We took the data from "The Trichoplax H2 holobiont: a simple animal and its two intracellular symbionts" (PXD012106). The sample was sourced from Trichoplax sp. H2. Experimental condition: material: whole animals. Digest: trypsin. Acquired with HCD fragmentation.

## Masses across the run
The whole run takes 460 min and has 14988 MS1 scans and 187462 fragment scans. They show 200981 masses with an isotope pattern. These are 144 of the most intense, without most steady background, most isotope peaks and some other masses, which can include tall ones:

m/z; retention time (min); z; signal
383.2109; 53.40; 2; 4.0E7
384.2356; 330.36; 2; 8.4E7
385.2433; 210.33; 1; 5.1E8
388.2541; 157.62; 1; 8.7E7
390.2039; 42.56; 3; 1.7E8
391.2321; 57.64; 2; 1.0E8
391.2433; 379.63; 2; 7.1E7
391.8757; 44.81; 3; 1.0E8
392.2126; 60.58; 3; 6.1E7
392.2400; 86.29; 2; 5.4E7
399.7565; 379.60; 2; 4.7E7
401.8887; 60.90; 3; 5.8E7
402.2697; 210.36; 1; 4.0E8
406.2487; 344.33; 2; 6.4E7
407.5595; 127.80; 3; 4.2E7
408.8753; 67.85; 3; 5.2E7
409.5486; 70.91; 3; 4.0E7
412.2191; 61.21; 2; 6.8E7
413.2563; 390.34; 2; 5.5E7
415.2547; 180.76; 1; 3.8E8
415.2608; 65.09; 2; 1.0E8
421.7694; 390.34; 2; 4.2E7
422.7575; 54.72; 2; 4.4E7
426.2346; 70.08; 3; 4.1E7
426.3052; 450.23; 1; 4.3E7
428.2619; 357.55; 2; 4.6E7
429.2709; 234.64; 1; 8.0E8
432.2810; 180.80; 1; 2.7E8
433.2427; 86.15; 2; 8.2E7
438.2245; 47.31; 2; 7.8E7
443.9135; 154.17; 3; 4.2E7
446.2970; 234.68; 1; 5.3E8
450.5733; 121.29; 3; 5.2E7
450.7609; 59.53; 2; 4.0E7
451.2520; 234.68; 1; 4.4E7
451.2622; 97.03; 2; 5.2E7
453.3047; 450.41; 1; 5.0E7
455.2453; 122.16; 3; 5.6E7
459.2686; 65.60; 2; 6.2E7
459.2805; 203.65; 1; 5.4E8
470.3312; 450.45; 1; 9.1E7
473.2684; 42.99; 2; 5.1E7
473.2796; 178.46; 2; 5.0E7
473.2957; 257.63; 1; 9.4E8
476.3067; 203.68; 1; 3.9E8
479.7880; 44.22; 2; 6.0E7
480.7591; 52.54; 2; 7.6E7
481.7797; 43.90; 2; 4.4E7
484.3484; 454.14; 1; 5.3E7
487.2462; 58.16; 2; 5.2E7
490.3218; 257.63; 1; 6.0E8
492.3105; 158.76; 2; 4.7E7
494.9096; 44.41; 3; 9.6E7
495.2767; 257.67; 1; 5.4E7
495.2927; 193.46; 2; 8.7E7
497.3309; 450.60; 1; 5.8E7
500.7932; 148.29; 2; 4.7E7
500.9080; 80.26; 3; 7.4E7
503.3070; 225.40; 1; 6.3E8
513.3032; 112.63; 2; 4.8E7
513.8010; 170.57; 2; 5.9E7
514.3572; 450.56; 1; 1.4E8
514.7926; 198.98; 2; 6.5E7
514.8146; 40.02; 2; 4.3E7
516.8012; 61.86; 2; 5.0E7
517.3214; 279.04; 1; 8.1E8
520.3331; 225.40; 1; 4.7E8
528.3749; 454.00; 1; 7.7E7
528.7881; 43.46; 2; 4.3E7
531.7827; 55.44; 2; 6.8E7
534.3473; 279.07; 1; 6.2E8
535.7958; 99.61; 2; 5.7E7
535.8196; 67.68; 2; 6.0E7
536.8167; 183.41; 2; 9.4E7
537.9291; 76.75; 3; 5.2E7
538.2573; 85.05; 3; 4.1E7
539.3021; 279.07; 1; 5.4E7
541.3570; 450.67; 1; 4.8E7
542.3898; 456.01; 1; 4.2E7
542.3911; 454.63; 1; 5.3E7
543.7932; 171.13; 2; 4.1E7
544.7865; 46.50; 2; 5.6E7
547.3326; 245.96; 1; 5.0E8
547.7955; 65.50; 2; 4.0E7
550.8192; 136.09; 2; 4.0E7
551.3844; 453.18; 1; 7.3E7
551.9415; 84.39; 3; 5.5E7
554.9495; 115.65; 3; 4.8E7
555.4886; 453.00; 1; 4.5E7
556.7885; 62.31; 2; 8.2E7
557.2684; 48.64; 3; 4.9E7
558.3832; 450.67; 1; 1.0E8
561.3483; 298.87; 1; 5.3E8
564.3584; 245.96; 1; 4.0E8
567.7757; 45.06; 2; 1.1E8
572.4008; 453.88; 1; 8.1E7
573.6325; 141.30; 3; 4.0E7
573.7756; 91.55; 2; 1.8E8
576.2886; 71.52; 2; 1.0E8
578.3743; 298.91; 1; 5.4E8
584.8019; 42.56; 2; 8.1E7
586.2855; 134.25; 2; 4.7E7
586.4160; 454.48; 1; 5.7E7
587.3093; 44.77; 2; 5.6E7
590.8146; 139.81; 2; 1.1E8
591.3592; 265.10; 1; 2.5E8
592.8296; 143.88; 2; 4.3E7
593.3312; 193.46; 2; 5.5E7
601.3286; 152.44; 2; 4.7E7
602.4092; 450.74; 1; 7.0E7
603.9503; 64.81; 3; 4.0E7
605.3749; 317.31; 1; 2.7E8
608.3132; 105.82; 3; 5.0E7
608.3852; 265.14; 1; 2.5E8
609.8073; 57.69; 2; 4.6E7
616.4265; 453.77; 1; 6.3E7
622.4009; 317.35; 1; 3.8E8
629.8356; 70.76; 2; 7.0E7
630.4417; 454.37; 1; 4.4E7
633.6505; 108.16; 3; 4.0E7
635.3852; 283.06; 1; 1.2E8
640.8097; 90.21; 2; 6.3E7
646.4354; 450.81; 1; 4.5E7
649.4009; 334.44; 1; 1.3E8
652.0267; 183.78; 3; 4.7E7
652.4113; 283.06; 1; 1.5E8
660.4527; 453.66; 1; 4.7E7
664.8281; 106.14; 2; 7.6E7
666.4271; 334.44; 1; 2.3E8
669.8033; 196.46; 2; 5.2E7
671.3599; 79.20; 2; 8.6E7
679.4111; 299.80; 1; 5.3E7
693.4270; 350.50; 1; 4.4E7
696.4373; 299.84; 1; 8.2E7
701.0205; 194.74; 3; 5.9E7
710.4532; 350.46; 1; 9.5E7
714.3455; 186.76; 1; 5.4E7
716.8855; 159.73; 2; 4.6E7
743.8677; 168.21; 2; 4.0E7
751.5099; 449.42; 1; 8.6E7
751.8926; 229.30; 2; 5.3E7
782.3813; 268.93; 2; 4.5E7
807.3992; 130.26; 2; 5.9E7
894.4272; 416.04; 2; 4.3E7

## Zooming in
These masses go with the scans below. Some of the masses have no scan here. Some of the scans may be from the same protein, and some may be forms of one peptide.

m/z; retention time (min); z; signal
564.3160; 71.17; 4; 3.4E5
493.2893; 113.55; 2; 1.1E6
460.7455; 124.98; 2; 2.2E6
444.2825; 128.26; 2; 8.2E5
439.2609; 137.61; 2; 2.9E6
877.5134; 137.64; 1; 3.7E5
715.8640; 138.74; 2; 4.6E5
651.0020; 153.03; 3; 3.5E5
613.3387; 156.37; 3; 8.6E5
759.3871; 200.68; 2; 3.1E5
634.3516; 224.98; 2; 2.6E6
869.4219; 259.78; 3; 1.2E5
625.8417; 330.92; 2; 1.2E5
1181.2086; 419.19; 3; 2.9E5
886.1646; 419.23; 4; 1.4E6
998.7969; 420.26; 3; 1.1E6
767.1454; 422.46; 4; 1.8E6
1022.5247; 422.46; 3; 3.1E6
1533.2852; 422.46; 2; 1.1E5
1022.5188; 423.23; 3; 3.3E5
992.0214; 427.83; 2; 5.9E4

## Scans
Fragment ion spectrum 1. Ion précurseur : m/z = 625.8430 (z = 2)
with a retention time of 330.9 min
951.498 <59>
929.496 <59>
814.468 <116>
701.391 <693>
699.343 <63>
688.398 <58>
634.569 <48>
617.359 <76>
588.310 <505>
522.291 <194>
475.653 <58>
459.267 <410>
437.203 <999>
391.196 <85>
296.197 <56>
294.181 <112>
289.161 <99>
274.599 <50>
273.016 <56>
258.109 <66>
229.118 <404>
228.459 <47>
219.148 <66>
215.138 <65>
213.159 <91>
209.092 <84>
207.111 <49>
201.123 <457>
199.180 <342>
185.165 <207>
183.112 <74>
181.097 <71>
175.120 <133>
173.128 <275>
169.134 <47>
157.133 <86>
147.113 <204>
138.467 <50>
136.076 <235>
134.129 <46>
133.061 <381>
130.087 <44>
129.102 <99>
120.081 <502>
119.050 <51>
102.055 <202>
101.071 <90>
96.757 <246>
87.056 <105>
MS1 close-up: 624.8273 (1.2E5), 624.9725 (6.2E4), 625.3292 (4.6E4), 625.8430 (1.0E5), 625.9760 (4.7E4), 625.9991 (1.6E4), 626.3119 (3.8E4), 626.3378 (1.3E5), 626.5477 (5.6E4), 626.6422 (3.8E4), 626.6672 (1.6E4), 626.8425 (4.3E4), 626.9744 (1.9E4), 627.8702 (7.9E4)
Rank 1: [-17.0265]-QPIDIIEGLNR (99%)
Protein: Succinate--CoA ligase [ADP-forming] subunit beta, mitochondrial (TRIADDRAFT_25488, B3RWF5, Trichoplax adhaerens)
Ion assignments:
m/z 87.056: imm. N
m/z 101.071: imm. Q
m/z 102.055: imm. E
m/z 175.120: y1
m/z 181.097: a2
m/z 209.092: b2
m/z 289.161: y2
m/z 294.181: a3
m/z 437.203: b4
m/z 459.267: y4
m/z 588.310: y5
m/z 701.391: y6
m/z 814.468: y7
m/z 929.496: y8

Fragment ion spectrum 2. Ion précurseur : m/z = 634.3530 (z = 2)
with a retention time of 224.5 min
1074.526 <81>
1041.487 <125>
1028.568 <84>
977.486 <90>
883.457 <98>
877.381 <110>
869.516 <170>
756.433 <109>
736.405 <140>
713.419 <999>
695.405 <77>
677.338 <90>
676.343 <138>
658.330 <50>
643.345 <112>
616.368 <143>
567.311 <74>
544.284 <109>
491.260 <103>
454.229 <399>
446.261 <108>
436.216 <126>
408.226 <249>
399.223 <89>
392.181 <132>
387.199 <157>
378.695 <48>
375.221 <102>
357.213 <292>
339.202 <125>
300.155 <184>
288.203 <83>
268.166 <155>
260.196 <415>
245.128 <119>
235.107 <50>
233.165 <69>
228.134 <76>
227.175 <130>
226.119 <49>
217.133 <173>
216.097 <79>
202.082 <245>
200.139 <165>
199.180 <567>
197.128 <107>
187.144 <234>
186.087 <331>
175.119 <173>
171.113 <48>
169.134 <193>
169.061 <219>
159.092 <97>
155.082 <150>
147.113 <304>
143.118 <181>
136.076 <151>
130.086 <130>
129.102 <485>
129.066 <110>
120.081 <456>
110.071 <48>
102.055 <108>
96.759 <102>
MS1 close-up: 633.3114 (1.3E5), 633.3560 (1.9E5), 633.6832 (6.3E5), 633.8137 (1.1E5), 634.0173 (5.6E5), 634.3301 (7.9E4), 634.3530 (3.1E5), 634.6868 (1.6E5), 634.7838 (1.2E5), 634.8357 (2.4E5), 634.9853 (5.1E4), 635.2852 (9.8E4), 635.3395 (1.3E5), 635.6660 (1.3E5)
Relative to scan 1, the neutral mass is about 17.02 Da heavier. Recurring here: that scan's y1. Shifted by that mass: scan 1's b2 to 226.119, b4 to 454.229.
Rank 1: QPIDIIEGLNR (90%)
Protein: Succinate--CoA ligase [ADP-forming] subunit beta, mitochondrial (TRIADDRAFT_25488, B3RWF5, Trichoplax adhaerens)
Ion assignments:
m/z 102.055: imm. E
m/z 175.119: y1
m/z 226.119: b2
m/z 339.202: b3
m/z 436.216: b4-H2O
m/z 454.229: b4
m/z 567.311: b5

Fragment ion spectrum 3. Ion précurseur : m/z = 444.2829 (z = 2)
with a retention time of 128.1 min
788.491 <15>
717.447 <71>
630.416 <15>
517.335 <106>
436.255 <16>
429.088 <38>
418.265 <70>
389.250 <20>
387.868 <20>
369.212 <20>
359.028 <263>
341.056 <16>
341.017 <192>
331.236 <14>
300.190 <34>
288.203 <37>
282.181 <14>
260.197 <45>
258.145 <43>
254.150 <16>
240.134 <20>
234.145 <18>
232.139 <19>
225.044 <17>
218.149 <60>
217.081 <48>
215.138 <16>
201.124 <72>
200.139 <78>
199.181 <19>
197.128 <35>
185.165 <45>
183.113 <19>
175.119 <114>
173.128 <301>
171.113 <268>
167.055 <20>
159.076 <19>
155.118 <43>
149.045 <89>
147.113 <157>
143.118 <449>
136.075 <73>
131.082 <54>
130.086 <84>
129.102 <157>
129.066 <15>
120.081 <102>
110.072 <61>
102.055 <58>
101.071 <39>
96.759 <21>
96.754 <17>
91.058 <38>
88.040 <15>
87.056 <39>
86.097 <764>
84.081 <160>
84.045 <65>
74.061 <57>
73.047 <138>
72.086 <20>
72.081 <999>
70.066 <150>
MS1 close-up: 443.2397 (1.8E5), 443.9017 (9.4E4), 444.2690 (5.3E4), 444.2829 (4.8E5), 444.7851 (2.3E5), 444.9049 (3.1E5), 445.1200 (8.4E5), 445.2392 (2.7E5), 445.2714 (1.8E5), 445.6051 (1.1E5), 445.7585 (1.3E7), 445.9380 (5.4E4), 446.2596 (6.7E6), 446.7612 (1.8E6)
Rank 1: VASIVSLAK (99%)
Protein: Succinate--CoA ligase [ADP-forming] subunit beta, mitochondrial (TRIADDRAFT_25488, B3RWF5, Trichoplax adhaerens)
Ion assignments:
m/z 72.081: imm. V
m/z 84.081: imm. K-NH3
m/z 86.097: imm. L/I
m/z 129.102: y1-H2O
m/z 130.086: y1-NH3
m/z 131.082: int(AS-CO)
m/z 143.118: a2
m/z 147.113: y1
m/z 159.076: int(AS)
m/z 171.113: b2
m/z 200.139: y2-H2O
m/z 201.124: y2-NH3
m/z 218.149: y2
m/z 240.134: b3-H2O
m/z 258.145: b3
m/z 282.181: int(SIV-H2O)
m/z 300.190: int(SIV)
m/z 331.236: y3
m/z 418.265: y4
m/z 517.335: y5
m/z 630.416: y6
m/z 717.447: y7
m/z 788.491: y8

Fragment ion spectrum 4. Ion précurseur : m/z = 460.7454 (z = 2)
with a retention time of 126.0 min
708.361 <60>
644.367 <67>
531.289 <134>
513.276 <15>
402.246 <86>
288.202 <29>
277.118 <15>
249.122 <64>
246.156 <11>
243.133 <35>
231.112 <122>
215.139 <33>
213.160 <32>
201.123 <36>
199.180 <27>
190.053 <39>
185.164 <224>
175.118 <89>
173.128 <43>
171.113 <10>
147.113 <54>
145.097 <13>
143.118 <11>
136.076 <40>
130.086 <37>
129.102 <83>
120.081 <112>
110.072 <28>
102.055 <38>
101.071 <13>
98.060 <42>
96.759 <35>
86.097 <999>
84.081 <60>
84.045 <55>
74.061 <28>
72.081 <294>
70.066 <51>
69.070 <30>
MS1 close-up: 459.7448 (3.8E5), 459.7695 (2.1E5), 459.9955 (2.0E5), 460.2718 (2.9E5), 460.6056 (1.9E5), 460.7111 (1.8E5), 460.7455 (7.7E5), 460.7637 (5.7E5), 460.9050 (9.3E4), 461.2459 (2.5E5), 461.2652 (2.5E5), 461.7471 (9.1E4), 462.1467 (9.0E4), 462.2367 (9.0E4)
Rank 1: EFIENIR (99%)
Protein: 6-phosphogluconate dehydrogenase, decarboxylating (TRIADDRAFT_64046, B3S0A8, Trichoplax adhaerens)
Ion assignments:
m/z 84.045: imm. E-H2O
m/z 86.097: imm. L/I
m/z 102.055: a1
m/z 120.081: imm. F
m/z 175.118: y1
m/z 215.139: int(IE-CO)
m/z 243.133: int(IE)
m/z 249.122: a2
m/z 277.118: b2
m/z 288.202: y2
m/z 402.246: y3
m/z 513.276: y4-H2O
m/z 531.289: y4
m/z 644.367: y5

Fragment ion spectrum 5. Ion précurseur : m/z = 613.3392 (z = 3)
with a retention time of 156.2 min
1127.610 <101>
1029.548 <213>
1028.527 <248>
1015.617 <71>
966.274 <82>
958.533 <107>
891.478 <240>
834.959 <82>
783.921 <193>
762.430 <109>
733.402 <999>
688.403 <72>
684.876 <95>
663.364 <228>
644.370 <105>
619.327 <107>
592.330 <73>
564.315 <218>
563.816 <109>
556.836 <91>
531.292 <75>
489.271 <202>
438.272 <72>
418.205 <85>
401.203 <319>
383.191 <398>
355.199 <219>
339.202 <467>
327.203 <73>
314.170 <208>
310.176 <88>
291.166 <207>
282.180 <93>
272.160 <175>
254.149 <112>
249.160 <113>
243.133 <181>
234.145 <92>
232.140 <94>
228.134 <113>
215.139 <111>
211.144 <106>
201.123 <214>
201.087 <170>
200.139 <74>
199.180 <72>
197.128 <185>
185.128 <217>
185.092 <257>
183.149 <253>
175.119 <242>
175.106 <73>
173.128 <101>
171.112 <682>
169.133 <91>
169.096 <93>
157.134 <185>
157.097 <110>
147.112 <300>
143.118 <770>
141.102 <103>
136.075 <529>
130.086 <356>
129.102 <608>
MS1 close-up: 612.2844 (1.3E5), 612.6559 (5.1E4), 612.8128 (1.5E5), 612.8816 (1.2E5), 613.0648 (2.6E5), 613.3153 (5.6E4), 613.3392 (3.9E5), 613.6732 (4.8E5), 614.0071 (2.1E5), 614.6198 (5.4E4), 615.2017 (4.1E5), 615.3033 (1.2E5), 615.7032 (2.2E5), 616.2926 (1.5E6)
Rank 1: VATTPIQVHEVASTLGSK (99%)
Protein: Succinate--CoA ligase [ADP-forming] subunit beta, mitochondrial (TRIADDRAFT_25488, B3RWF5, Trichoplax adhaerens)
Ion assignments:
m/z 129.102: y1-H2O
m/z 130.086: y1-NH3
m/z 143.118: a2
m/z 147.112: y1
m/z 171.112: b2
m/z 183.149: int(PI-CO)
m/z 197.128: int(TL-H2O)
m/z 200.139: int(QV-CO)
m/z 211.144: int(PI)
m/z 215.139: int(TL)
m/z 228.134: int(QV)
m/z 234.145: y2
m/z 254.149: b3-H2O
m/z 272.160: b3
m/z 291.166: y3
m/z 339.202: int(PIQ)
m/z 355.199: b4-H2O
m/z 438.272: int(PIQV)
m/z 592.330: y6
m/z 619.327: y12-H2O 2+
m/z 663.364: y7
m/z 684.876: y13 2+
m/z 733.402: y14 2+
m/z 762.430: y8
m/z 783.921: y15 2+
m/z 891.478: y9
m/z 1028.527: y10
m/z 1127.610: y11

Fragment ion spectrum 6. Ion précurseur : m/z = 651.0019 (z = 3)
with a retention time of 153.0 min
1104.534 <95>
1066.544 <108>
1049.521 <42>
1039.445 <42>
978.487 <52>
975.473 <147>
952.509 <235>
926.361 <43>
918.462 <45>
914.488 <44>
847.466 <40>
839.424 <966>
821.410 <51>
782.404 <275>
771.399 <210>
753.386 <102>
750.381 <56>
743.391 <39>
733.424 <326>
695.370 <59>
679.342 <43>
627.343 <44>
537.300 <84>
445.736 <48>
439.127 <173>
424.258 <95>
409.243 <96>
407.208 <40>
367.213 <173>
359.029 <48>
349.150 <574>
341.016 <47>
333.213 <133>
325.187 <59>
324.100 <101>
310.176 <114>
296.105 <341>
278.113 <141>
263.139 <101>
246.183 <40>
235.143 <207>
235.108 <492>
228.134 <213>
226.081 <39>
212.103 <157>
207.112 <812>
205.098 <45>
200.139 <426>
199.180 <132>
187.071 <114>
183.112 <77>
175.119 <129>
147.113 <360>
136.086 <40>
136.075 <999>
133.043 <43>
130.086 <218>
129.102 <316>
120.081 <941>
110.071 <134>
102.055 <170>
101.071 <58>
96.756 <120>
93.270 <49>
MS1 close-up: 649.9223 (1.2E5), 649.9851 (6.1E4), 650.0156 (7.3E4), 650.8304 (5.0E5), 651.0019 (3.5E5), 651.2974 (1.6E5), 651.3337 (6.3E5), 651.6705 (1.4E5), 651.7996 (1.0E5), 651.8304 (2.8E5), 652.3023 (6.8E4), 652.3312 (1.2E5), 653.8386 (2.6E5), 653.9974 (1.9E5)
Rank 1: IIREDGSFGENPNIVYK (99%)
Protein: Gephyrin (TRIADDRAFT_61235, B3SAE9, Trichoplax adhaerens)
Ion assignments:
m/z 102.055: imm. E
m/z 120.081: imm. F
m/z 129.102: y1-H2O
m/z 130.086: y1-NH3
m/z 136.075: imm. Y
m/z 147.113: y1
m/z 199.180: a2
m/z 310.176: y2
m/z 325.187: int(PNI)
m/z 367.213: y6 2+
m/z 409.243: y3
m/z 424.258: int(PNIV)
m/z 627.343: b5
m/z 733.424: y6
m/z 753.386: b7-H2O
m/z 771.399: b7
m/z 821.410: b15 2+
m/z 847.466: y7
m/z 918.462: b8
m/z 975.473: b9
m/z 1104.534: b10
Probable second peptide in the scan: AYNLGSGTGFSVK [z=2] - b2 235.108, y2 246.183, y3 333.213, b3 349.150, y5 537.300, y7 695.370, y8 782.404, y9 839.424, y10 952.509, y11 1066.544

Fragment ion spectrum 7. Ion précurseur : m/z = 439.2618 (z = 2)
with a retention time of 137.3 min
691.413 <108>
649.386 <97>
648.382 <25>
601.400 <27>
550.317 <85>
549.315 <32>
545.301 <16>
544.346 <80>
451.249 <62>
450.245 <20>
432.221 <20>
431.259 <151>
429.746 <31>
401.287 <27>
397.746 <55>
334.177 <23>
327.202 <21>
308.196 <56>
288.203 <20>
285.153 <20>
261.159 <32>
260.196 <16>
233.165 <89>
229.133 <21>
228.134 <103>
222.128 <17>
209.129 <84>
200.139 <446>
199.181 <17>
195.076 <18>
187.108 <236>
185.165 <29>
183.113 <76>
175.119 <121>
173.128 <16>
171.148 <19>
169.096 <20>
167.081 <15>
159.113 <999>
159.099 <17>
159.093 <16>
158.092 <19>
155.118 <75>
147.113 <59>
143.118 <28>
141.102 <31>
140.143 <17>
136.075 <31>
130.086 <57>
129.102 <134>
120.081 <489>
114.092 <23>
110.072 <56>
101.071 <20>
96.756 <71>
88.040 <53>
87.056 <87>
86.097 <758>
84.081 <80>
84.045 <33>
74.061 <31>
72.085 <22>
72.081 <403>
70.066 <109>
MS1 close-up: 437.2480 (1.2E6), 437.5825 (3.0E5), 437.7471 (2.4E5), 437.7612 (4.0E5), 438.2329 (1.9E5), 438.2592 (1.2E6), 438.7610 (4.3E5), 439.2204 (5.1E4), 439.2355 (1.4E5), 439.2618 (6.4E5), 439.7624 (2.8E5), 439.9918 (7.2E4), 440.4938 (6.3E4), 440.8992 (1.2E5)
Rank 1: SVFLGNIK (98%)
Protein: 6-phosphogluconate dehydrogenase, decarboxylating (TRIADDRAFT_64046, B3S0A8, Trichoplax adhaerens)
Ion assignments:
m/z 72.081: imm. V
m/z 84.081: imm. K-NH3
m/z 86.097: imm. L/I
m/z 87.056: imm. N
m/z 120.081: imm. F
m/z 129.102: y1-H2O
m/z 130.086: y1-NH3
m/z 147.113: y1
m/z 159.113: a2
m/z 169.096: b2-H2O
m/z 187.108: b2
m/z 233.165: int(FL-CO)
m/z 260.196: y2
m/z 261.159: int(FL)
m/z 285.153: int(LGN)
m/z 334.177: b3
m/z 431.259: y4
m/z 432.221: int(FLGN)
m/z 544.346: y5
m/z 691.413: y6
Probable second peptide in the scan: NIVVGFAR [z=2] - y1 175.119, b2 228.134, b3 327.202, y4 450.245, y5 549.315, y6 648.382

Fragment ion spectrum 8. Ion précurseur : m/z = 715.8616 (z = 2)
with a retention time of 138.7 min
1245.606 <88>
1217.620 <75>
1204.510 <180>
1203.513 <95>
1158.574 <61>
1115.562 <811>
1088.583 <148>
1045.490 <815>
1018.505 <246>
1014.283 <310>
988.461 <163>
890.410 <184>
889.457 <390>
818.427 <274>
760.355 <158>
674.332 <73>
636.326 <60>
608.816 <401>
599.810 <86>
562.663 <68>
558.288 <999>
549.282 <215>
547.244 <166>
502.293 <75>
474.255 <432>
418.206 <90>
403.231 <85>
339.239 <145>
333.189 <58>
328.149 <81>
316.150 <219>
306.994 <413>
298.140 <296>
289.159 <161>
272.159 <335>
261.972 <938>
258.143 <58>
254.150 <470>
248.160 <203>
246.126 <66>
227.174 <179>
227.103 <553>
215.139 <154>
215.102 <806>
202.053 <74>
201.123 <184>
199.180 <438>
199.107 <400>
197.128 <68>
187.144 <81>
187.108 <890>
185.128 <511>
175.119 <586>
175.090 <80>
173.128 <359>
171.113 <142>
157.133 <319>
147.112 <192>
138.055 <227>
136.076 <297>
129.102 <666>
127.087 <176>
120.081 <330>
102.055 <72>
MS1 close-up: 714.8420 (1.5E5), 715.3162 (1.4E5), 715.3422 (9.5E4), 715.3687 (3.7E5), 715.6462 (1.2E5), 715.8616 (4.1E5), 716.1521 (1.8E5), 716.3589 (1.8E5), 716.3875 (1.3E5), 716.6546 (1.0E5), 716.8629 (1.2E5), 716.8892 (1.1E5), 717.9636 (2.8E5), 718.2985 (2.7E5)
Rank 1: DVTPEATSQVIDR (99%)
Protein: Gephyrin (TRIADDRAFT_61235, B3SAE9, Trichoplax adhaerens)
Ion assignments:
m/z 102.055: imm. E
m/z 175.119: y1
m/z 187.108: a2
m/z 215.102: b2
m/z 298.140: b3-H2O
m/z 316.150: b3
m/z 328.149: int(TPE)
m/z 403.231: y3
m/z 502.293: y4
m/z 549.282: y10-H2O 2+
m/z 558.288: y10 2+
m/z 599.810: y11-H2O 2+
m/z 608.816: y11 2+
m/z 818.427: y7
m/z 889.457: y8
m/z 1018.505: y9
m/z 1115.562: y10

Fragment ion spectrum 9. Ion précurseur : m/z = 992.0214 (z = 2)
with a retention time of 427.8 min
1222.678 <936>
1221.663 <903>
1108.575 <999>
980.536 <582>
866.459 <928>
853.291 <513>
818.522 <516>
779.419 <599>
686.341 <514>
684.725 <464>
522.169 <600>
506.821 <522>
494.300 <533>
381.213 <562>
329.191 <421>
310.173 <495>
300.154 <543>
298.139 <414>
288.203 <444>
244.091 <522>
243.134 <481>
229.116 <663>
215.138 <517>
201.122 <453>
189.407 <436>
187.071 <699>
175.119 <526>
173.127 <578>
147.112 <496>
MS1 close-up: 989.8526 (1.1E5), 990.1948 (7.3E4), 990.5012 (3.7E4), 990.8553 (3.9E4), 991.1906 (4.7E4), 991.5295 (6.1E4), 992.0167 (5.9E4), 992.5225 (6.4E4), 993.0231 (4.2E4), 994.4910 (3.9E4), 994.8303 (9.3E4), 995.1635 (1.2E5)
Rank 1: GELDSFLIEISGDILAYK (99%)
Protein: 6-phosphogluconate dehydrogenase, decarboxylating (TRIADDRAFT_64046, B3S0A8, Trichoplax adhaerens)
Ion assignments:
m/z 147.112: y1
m/z 173.127: int(IS-CO)
m/z 187.071: b2
m/z 201.122: int(IS)
m/z 215.138: int(EL-CO)
m/z 229.116: int(LD)
m/z 243.134: int(EL)
m/z 300.154: b3
m/z 310.173: y2
m/z 381.213: y3
m/z 494.300: y4
m/z 779.419: y7
m/z 866.459: y8
m/z 1108.575: y10
m/z 1221.663: y11

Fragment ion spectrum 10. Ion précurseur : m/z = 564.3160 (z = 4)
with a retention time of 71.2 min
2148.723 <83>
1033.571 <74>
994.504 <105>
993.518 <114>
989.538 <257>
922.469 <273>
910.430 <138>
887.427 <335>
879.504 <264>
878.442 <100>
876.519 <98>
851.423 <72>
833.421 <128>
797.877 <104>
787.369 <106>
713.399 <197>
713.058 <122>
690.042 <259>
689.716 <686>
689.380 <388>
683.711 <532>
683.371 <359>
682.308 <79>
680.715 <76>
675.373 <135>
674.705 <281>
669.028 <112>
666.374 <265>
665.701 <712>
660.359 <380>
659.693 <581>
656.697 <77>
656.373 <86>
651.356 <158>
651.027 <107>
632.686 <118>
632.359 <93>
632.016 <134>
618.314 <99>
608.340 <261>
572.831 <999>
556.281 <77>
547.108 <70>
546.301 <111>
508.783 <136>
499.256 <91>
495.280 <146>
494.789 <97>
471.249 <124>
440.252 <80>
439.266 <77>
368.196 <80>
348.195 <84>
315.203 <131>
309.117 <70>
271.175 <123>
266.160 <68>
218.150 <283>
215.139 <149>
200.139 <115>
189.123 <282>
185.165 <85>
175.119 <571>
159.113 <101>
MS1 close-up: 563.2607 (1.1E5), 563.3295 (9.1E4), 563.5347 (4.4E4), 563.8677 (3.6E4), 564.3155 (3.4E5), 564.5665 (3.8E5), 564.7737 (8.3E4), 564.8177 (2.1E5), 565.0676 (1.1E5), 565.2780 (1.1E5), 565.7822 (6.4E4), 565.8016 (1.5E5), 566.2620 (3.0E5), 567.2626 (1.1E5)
Rank 1: none found

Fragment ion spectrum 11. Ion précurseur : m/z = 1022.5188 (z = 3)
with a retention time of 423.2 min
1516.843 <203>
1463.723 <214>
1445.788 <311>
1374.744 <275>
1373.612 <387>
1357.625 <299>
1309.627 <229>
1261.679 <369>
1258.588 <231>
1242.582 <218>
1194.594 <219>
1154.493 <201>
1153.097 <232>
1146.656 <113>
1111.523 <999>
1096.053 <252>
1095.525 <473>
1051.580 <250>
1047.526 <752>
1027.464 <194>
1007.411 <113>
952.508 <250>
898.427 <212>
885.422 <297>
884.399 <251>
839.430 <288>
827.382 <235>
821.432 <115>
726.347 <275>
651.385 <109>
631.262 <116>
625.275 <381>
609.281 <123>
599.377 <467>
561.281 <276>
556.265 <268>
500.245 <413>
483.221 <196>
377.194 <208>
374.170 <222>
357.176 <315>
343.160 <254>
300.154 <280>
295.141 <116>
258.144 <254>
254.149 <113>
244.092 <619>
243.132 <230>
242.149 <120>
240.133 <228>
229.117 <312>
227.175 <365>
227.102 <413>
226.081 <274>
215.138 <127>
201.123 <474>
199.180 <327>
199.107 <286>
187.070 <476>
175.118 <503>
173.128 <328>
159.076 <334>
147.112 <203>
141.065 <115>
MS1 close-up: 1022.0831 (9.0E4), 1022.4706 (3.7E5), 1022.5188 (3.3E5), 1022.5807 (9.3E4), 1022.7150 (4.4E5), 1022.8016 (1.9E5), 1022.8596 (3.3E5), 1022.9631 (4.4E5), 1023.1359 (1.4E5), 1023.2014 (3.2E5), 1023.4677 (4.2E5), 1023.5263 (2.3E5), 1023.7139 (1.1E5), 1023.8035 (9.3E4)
Against scan 9, this peptide measures about 1082.51 Da heavier. Recurring here: that scan's b2, b3 and y1. Shifted by that mass: that scan's y3 to 1463.723 (y13 here).
Rank 1: GELDSFLIEISGDILAYKDSDGQPLLEK (60%); or other (40%)
Protein: 6-phosphogluconate dehydrogenase, decarboxylating (TRIADDRAFT_64046, B3S0A8, Trichoplax adhaerens), if the peptide is right
Ion assignments:
m/z 147.112: y1
m/z 159.076: a2
m/z 187.070: b2
m/z 258.144: y2-H2O
m/z 300.154: b3
m/z 599.377: y5
m/z 631.262: b6-H2O
m/z 1096.053: y20 2+
m/z 1463.723: y13

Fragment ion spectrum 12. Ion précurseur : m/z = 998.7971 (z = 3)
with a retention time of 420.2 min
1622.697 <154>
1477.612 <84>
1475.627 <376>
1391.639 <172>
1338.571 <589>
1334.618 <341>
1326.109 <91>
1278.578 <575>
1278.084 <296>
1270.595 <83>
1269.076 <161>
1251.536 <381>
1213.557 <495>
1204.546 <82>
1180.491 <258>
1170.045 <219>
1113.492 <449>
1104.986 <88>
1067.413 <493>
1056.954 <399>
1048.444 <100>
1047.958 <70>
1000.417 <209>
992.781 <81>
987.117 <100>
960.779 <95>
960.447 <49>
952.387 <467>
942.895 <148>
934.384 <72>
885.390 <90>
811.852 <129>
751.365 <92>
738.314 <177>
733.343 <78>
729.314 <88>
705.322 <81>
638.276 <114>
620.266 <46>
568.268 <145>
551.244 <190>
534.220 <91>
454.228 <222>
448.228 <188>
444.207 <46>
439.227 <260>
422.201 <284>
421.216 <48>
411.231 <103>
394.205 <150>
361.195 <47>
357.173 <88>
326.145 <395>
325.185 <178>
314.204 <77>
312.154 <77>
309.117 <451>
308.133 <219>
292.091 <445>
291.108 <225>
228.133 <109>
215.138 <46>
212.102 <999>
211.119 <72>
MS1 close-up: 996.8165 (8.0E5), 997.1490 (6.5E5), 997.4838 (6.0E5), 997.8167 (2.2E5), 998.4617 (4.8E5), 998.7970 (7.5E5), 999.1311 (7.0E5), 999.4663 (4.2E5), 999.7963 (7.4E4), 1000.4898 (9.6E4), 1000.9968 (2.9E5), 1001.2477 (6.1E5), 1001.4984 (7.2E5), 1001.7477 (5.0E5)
Rank 1: NPNLESLLLDDFFHSAIDSC[+57.0215]QESWR picked at isotope +1 (99%)
Protein: 6-phosphogluconate dehydrogenase, decarboxylating (TRIADDRAFT_64046, B3S0A8, Trichoplax adhaerens)
Ion assignments:
m/z 212.102: b2
m/z 228.133: int(NL)
m/z 308.133: b3-H2O
m/z 309.117: b3-NH3
m/z 314.204: int(SLL)
m/z 325.185: int(PNL)
m/z 326.145: b3
m/z 357.173: int(NLE)
m/z 361.195: y2
m/z 411.231: a4
m/z 421.216: b4-H2O
m/z 422.201: b4-NH3
m/z 439.227: b4
m/z 444.207: int(NLES)
m/z 448.228: y3
m/z 454.228: int(PNLE)
m/z 534.220: y8 2+
m/z 551.244: b5-NH3
m/z 568.268: b5
m/z 638.276: b6-NH3
m/z 705.322: y5
m/z 729.314: y12-H2O 2+
m/z 738.314: y12 2+
m/z 751.365: b7-NH3
m/z 811.852: y13 2+
m/z 885.390: y14 2+
m/z 934.384: y7-H2O
m/z 942.895: y15 2+
m/z 952.387: y7
m/z 960.447: y24 3+
m/z 960.779: y24 3+ 13C
m/z 992.781: precursor-NH3 3+
m/z 1000.417: y16 2+
m/z 1047.958: y17-H2O 2+
m/z 1048.444: y17-NH3 2+
m/z 1056.954: y17 2+
m/z 1067.413: y8
m/z 1104.986: y18-NH3 2+
m/z 1113.492: y18 2+
m/z 1170.045: y19 2+
m/z 1180.491: y9
m/z 1204.546: y20-H2O 2+
m/z 1213.557: y20 2+
m/z 1251.536: y10
m/z 1269.076: y21-H2O 2+
m/z 1278.084: y21 2+
m/z 1278.578: y21 2+ 13C
m/z 1326.109: y22-NH3 2+
m/z 1334.618: y22 2+
m/z 1338.571: y11
m/z 1391.639: y23 2+
m/z 1475.627: y12
m/z 1622.697: y13

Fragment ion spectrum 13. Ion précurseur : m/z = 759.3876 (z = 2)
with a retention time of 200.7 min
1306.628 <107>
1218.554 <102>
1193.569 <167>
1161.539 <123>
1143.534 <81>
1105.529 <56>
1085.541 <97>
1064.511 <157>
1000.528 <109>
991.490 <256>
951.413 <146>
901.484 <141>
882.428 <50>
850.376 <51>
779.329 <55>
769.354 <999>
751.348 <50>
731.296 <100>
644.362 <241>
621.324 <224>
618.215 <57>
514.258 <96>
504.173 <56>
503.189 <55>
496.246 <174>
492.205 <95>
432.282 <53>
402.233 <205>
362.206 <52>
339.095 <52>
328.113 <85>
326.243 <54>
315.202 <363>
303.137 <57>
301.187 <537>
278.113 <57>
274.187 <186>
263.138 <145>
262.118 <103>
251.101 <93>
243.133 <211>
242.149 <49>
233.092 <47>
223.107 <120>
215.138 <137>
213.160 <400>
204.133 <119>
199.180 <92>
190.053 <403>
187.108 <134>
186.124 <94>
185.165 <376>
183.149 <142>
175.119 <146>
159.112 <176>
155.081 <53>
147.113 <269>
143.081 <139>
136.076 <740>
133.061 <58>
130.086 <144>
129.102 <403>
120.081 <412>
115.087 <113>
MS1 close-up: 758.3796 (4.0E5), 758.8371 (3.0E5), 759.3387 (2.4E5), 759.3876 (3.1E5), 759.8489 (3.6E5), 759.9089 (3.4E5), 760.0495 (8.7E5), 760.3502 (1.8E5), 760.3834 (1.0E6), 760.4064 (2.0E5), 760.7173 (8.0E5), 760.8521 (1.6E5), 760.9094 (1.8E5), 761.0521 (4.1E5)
Rank 1: SVIGPITAGDMSDVR (90%)
Protein: Gephyrin (TRIADDRAFT_61235, B3SAE9, Trichoplax adhaerens)
Ion assignments:
m/z 159.112: a2
m/z 175.119: y1
m/z 187.108: b2
m/z 274.187: y2
m/z 779.329: y7
m/z 850.376: y8
m/z 951.413: y9
m/z 1064.511: y10
m/z 1143.534: y11-H2O
m/z 1161.539: y11

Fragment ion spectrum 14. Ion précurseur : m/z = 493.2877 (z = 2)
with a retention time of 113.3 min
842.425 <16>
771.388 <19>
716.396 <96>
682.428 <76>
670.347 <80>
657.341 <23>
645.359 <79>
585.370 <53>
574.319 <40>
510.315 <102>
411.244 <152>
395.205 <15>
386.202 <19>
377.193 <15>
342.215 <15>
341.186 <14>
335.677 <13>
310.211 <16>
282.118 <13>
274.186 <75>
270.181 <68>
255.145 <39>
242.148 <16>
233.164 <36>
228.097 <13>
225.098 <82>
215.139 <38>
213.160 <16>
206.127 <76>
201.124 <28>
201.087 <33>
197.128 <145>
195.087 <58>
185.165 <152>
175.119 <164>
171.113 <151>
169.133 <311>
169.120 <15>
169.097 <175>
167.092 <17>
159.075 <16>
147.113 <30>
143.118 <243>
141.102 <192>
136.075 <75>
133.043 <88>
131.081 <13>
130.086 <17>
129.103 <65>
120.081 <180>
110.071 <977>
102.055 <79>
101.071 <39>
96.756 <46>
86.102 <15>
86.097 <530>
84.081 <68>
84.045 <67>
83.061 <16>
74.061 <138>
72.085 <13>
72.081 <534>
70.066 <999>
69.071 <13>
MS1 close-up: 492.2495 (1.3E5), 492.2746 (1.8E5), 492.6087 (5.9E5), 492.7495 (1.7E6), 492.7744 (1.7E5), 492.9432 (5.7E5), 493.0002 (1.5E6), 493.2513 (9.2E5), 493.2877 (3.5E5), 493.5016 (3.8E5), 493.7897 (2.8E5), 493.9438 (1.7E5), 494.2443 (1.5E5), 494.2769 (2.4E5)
Rank 1: GIVAAADQLK (99%)
Protein: Succinate--CoA ligase [ADP-forming] subunit beta, mitochondrial (TRIADDRAFT_25488, B3RWF5, Trichoplax adhaerens)
Ion assignments:
m/z 72.081: imm. V
m/z 84.045: imm. Q-NH3
m/z 84.081: imm. K-NH3
m/z 86.097: imm. L/I
m/z 101.071: imm. Q
m/z 129.103: y1-H2O
m/z 130.086: y1-NH3
m/z 143.118: a2
m/z 147.113: y1
m/z 171.113: b2
m/z 242.148: int(VAA)
m/z 270.181: b3
m/z 574.319: y5
m/z 645.359: y6
m/z 716.396: y7
Probable second peptide in the scan: APVIFSHSSAEATC[+57.0215]VHVR [z=4] - b2 169.097, y1 175.119, y2 274.186, y3 411.244, y4 510.315, y5 670.347, y6 771.388, y7 842.425

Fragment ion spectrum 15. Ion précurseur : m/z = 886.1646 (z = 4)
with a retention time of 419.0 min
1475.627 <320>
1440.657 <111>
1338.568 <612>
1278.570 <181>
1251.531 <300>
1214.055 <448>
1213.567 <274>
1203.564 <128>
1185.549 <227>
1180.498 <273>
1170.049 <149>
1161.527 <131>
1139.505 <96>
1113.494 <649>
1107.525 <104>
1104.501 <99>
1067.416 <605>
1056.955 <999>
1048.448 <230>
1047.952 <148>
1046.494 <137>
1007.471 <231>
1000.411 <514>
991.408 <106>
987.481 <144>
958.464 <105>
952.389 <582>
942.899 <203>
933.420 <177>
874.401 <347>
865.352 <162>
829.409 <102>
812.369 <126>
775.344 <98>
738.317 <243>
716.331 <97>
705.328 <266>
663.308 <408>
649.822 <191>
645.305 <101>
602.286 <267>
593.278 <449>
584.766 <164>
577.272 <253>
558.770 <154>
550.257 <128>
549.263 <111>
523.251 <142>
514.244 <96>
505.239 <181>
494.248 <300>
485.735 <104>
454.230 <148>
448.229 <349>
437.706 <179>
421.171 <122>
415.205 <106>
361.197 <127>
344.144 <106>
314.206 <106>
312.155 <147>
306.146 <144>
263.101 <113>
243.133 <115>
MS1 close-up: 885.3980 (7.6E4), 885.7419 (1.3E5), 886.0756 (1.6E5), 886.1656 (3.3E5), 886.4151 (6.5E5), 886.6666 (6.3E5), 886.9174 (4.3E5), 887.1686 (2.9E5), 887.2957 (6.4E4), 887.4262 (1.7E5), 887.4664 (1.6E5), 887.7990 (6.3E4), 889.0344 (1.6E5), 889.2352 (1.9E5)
Rank 1: SAFDKNPNLESLLLDDFFHSAIDSC[+57.0215]QESWR (99%)
Protein: 6-phosphogluconate dehydrogenase, decarboxylating (TRIADDRAFT_64046, B3S0A8, Trichoplax adhaerens)
Ion assignments:
m/z 243.133: int(LE)
m/z 263.101: int(FD)
m/z 306.146: b3
m/z 314.206: int(SLL)
m/z 344.144: int(LDD)
m/z 361.197: y2
m/z 421.171: b4
m/z 437.706: b8 2+
m/z 448.229: y3
m/z 454.230: int(PNLE)
m/z 485.735: b9-NH3 2+
m/z 494.248: b9 2+
m/z 505.239: int(FDKN)
m/z 549.263: b5
m/z 550.257: b10-NH3 2+
m/z 558.770: b10 2+
m/z 577.272: y4
m/z 593.278: b11-H2O 2+
m/z 602.286: b11 2+
m/z 645.305: b6-H2O
m/z 649.822: b12-H2O 2+
m/z 663.308: b6
m/z 705.328: y5
m/z 738.317: y12 2+
m/z 865.352: y6
m/z 874.401: b8
m/z 942.899: y15 2+
m/z 952.389: y7
m/z 987.481: b9
m/z 991.408: y16-H2O 2+
m/z 1000.411: y16 2+
m/z 1047.952: y17-H2O 2+
m/z 1048.448: y17-NH3 2+
m/z 1056.955: y17 2+
m/z 1067.416: y8
m/z 1104.501: y18-H2O 2+
m/z 1113.494: y18 2+
m/z 1161.527: y19-NH3 2+
m/z 1170.049: y19 2+
m/z 1180.498: y9
m/z 1185.549: b11-H2O
m/z 1203.564: b11
m/z 1213.567: y20 2+
m/z 1251.531: y10
m/z 1338.568: y11
m/z 1475.627: y12

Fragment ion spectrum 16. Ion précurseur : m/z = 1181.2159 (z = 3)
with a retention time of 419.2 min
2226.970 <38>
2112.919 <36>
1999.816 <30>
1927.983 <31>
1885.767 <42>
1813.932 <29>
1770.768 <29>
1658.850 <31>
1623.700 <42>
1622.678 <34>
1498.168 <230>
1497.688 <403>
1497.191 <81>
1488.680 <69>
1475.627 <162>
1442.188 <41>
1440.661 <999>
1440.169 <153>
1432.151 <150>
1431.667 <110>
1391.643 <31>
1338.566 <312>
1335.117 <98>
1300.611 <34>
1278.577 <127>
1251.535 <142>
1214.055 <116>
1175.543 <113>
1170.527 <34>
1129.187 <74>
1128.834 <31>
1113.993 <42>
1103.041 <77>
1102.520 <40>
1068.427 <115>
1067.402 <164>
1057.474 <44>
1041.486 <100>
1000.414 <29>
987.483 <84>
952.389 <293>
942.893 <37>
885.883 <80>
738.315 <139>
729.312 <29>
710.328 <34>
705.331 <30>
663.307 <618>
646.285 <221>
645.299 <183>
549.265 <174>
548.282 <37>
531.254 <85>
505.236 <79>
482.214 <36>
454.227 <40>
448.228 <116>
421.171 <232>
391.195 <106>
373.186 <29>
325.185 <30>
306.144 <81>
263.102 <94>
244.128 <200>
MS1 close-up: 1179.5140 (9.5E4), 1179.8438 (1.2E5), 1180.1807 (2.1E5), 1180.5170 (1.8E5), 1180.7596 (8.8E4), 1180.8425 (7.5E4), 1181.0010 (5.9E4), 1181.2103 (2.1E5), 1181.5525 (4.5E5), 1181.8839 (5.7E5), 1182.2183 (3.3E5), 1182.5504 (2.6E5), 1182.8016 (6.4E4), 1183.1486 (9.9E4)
Same neutral mass as scan 15, in a different charge state and at about the same time. Recurring here: scan 15's y7, y8, y10, y11, y12, y12 2+, y15 2+ and y16 2+.
Rank 1: SAFDKNPNLESLLLDDFFHSAIDSC[+57.0215]QESWR (99%)
Protein: 6-phosphogluconate dehydrogenase, decarboxylating (TRIADDRAFT_64046, B3S0A8, Trichoplax adhaerens)
Ion assignments:
m/z 244.128: int(DK)
m/z 263.102: int(FD)
m/z 306.144: b3
m/z 325.185: int(PNL)
m/z 391.195: int(FDK)
m/z 421.171: b4
m/z 448.228: y3
m/z 454.227: int(PNLE)
m/z 505.236: int(FDKN)
m/z 531.254: b5-H2O
m/z 549.265: b5
m/z 645.299: b6-H2O
m/z 646.285: b6-NH3
m/z 663.307: b6
m/z 705.331: y5
m/z 729.312: y12-H2O 2+
m/z 738.315: y12 2+
m/z 942.893: y15 2+
m/z 952.389: y7
m/z 987.483: b9
m/z 1000.414: y16 2+
m/z 1067.402: y8
m/z 1102.520: b19 2+
m/z 1175.543: precursor-NH3 3+
m/z 1251.535: y10
m/z 1338.566: y11
m/z 1391.643: y23 2+
m/z 1431.667: y24-NH3 2+
m/z 1440.169: y24 2+
m/z 1475.627: y12
m/z 1488.680: y25-NH3 2+
m/z 1497.191: y25 2+
m/z 1622.678: y13
m/z 1999.816: y16
m/z 2112.919: y17

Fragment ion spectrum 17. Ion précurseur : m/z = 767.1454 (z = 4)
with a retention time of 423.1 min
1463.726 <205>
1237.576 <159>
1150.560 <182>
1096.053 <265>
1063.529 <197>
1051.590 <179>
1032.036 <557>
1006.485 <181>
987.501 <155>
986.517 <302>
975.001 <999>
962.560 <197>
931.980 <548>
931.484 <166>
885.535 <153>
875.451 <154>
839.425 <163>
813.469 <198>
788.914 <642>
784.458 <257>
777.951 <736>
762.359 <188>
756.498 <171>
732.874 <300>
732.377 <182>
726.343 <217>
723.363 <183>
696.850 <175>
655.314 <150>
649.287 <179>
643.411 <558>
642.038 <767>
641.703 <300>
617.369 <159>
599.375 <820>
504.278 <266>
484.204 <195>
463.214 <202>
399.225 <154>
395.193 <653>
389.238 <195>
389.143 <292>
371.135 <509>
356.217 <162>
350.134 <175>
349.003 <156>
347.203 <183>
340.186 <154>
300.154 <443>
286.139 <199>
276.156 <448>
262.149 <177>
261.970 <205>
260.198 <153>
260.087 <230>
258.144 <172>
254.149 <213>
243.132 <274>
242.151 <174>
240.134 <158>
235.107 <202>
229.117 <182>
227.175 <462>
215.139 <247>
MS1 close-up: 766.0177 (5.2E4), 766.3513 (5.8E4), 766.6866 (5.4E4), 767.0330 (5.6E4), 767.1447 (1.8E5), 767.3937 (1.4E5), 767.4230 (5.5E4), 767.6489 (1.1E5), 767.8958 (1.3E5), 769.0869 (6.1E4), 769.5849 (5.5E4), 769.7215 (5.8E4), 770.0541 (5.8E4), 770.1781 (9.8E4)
Rank 1: GELDSFLIEISGDILAYKDSDGQPLLEK (99%)
Protein: 6-phosphogluconate dehydrogenase, decarboxylating (TRIADDRAFT_64046, B3S0A8, Trichoplax adhaerens)
Ion assignments:
m/z 258.144: y2-H2O
m/z 260.087: int(SGD)
m/z 276.156: y2
m/z 286.139: int(GDI)
m/z 300.154: b3
m/z 350.134: int(DSF)
m/z 356.217: int(LIE)
m/z 389.238: y3
m/z 399.225: int(GDIL)
m/z 484.204: b5-H2O
m/z 599.375: y5
m/z 649.287: b6
m/z 696.850: y12 2+
m/z 723.363: y13-H2O 2+
m/z 732.377: y13 2+
m/z 732.874: y13 2+ 13C
m/z 762.359: b7
m/z 784.458: y7
m/z 788.914: y14 2+
m/z 875.451: b8
m/z 931.484: y17 2+
m/z 975.001: y18 2+
m/z 986.517: y9
m/z 1096.053: y20 2+
m/z 1463.726: y13

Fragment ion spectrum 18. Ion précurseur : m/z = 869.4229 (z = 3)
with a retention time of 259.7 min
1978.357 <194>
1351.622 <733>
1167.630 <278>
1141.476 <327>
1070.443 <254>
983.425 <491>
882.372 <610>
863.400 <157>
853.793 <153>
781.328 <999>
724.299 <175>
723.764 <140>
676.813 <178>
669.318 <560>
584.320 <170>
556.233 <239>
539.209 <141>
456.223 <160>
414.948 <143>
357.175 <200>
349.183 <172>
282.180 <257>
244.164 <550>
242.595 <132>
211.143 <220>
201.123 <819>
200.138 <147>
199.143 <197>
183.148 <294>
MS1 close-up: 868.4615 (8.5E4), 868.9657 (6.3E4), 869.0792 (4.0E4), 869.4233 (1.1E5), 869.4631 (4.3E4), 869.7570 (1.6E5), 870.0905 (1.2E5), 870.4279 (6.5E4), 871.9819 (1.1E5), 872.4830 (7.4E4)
Rank 1: TVLSWPSQENLPIASTTGSQC[+57.0215]SSR (90%)
Protein: Gephyrin (TRIADDRAFT_61235, B3SAE9, Trichoplax adhaerens)
Ion assignments:
m/z 183.148: int(LP-CO)
m/z 201.123: b2
m/z 211.143: int(LP)
m/z 282.180: int(PIA)
m/z 349.183: y3
m/z 357.175: int(ENL)
m/z 556.233: int(PSQEN)
m/z 669.318: int(PSQENL)
m/z 724.299: y6
m/z 781.328: y7
m/z 882.372: y8
m/z 983.425: y9
m/z 1070.443: y10
m/z 1141.476: y11
m/z 1351.622: y13

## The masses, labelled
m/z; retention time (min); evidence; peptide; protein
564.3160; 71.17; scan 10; unknown; -
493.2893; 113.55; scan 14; GIVAAADQLK; Succinate--CoA ligase [ADP-forming] subunit beta, mitochondrial (B3RWF5)
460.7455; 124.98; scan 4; EFIENIR; 6-phosphogluconate dehydrogenase, decarboxylating (B3S0A8)
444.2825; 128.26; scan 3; VASIVSLAK; Succinate--CoA ligase [ADP-forming] subunit beta, mitochondrial (B3RWF5)
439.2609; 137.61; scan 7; SVFLGNIK; 6-phosphogluconate dehydrogenase, decarboxylating (B3S0A8)
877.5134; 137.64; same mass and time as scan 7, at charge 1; SVFLGNIK; 6-phosphogluconate dehydrogenase, decarboxylating (B3S0A8)
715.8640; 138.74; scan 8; DVTPEATSQVIDR; Gephyrin (B3SAE9)
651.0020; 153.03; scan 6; IIREDGSFGENPNIVYK; Gephyrin (B3SAE9)
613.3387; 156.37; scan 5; VATTPIQVHEVASTLGSK; Succinate--CoA ligase [ADP-forming] subunit beta, mitochondrial (B3RWF5)
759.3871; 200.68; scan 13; SVIGPITAGDMSDVR; Gephyrin (B3SAE9)
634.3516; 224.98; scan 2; QPIDIIEGLNR; Succinate--CoA ligase [ADP-forming] subunit beta, mitochondrial (B3RWF5)
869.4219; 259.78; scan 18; TVLSWPSQENLPIASTTGSQC[+57.0215]SSR; Gephyrin (B3SAE9)
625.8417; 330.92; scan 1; [-17.0265]-QPIDIIEGLNR; Succinate--CoA ligase [ADP-forming] subunit beta, mitochondrial (B3RWF5)
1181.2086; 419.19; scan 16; SAFDKNPNLESLLLDDFFHSAIDSC[+57.0215]QESWR; 6-phosphogluconate dehydrogenase, decarboxylating (B3S0A8)
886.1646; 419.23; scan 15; SAFDKNPNLESLLLDDFFHSAIDSC[+57.0215]QESWR; 6-phosphogluconate dehydrogenase, decarboxylating (B3S0A8)
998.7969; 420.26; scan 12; NPNLESLLLDDFFHSAIDSC[+57.0215]QESWR picked at isotope +1; 6-phosphogluconate dehydrogenase, decarboxylating (B3S0A8)
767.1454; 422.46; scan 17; GELDSFLIEISGDILAYKDSDGQPLLEK; 6-phosphogluconate dehydrogenase, decarboxylating (B3S0A8)
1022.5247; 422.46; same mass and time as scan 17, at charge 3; GELDSFLIEISGDILAYKDSDGQPLLEK; 6-phosphogluconate dehydrogenase, decarboxylating (B3S0A8)
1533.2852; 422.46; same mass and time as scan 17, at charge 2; GELDSFLIEISGDILAYKDSDGQPLLEK; 6-phosphogluconate dehydrogenase, decarboxylating (B3S0A8)
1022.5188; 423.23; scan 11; GELDSFLIEISGDILAYKDSDGQPLLEK (uncertain); 6-phosphogluconate dehydrogenase, decarboxylating (B3S0A8), if the peptide is right
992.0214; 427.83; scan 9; GELDSFLIEISGDILAYK; 6-phosphogluconate dehydrogenase, decarboxylating (B3S0A8)

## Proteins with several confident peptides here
- Scans 1, 2, 3, 5 and 14: 4 peptides of Succinate--CoA ligase [ADP-forming] subunit beta, mitochondrial (TRIADDRAFT_25488, B3RWF5, Trichoplax adhaerens). These scans cover residues 29-46, 159-169, 343-352 and 396-404 of its 416 residues.
- Scans 4, 7, 9, 12, 15, 16 and 17: 6 peptides of 6-phosphogluconate dehydrogenase, decarboxylating (TRIADDRAFT_64046, B3S0A8, Trichoplax adhaerens). These scans cover residues 229-256, 321-327 and 373-410 of its 486 residues. Scan 11 may belong here too.
- Scans 6, 8, 13 and 18: 4 peptides of Gephyrin (TRIADDRAFT_61235, B3SAE9, Trichoplax adhaerens). These scans cover residues 33-49, 86-98, 296-310 and 584-607 of its 644 residues.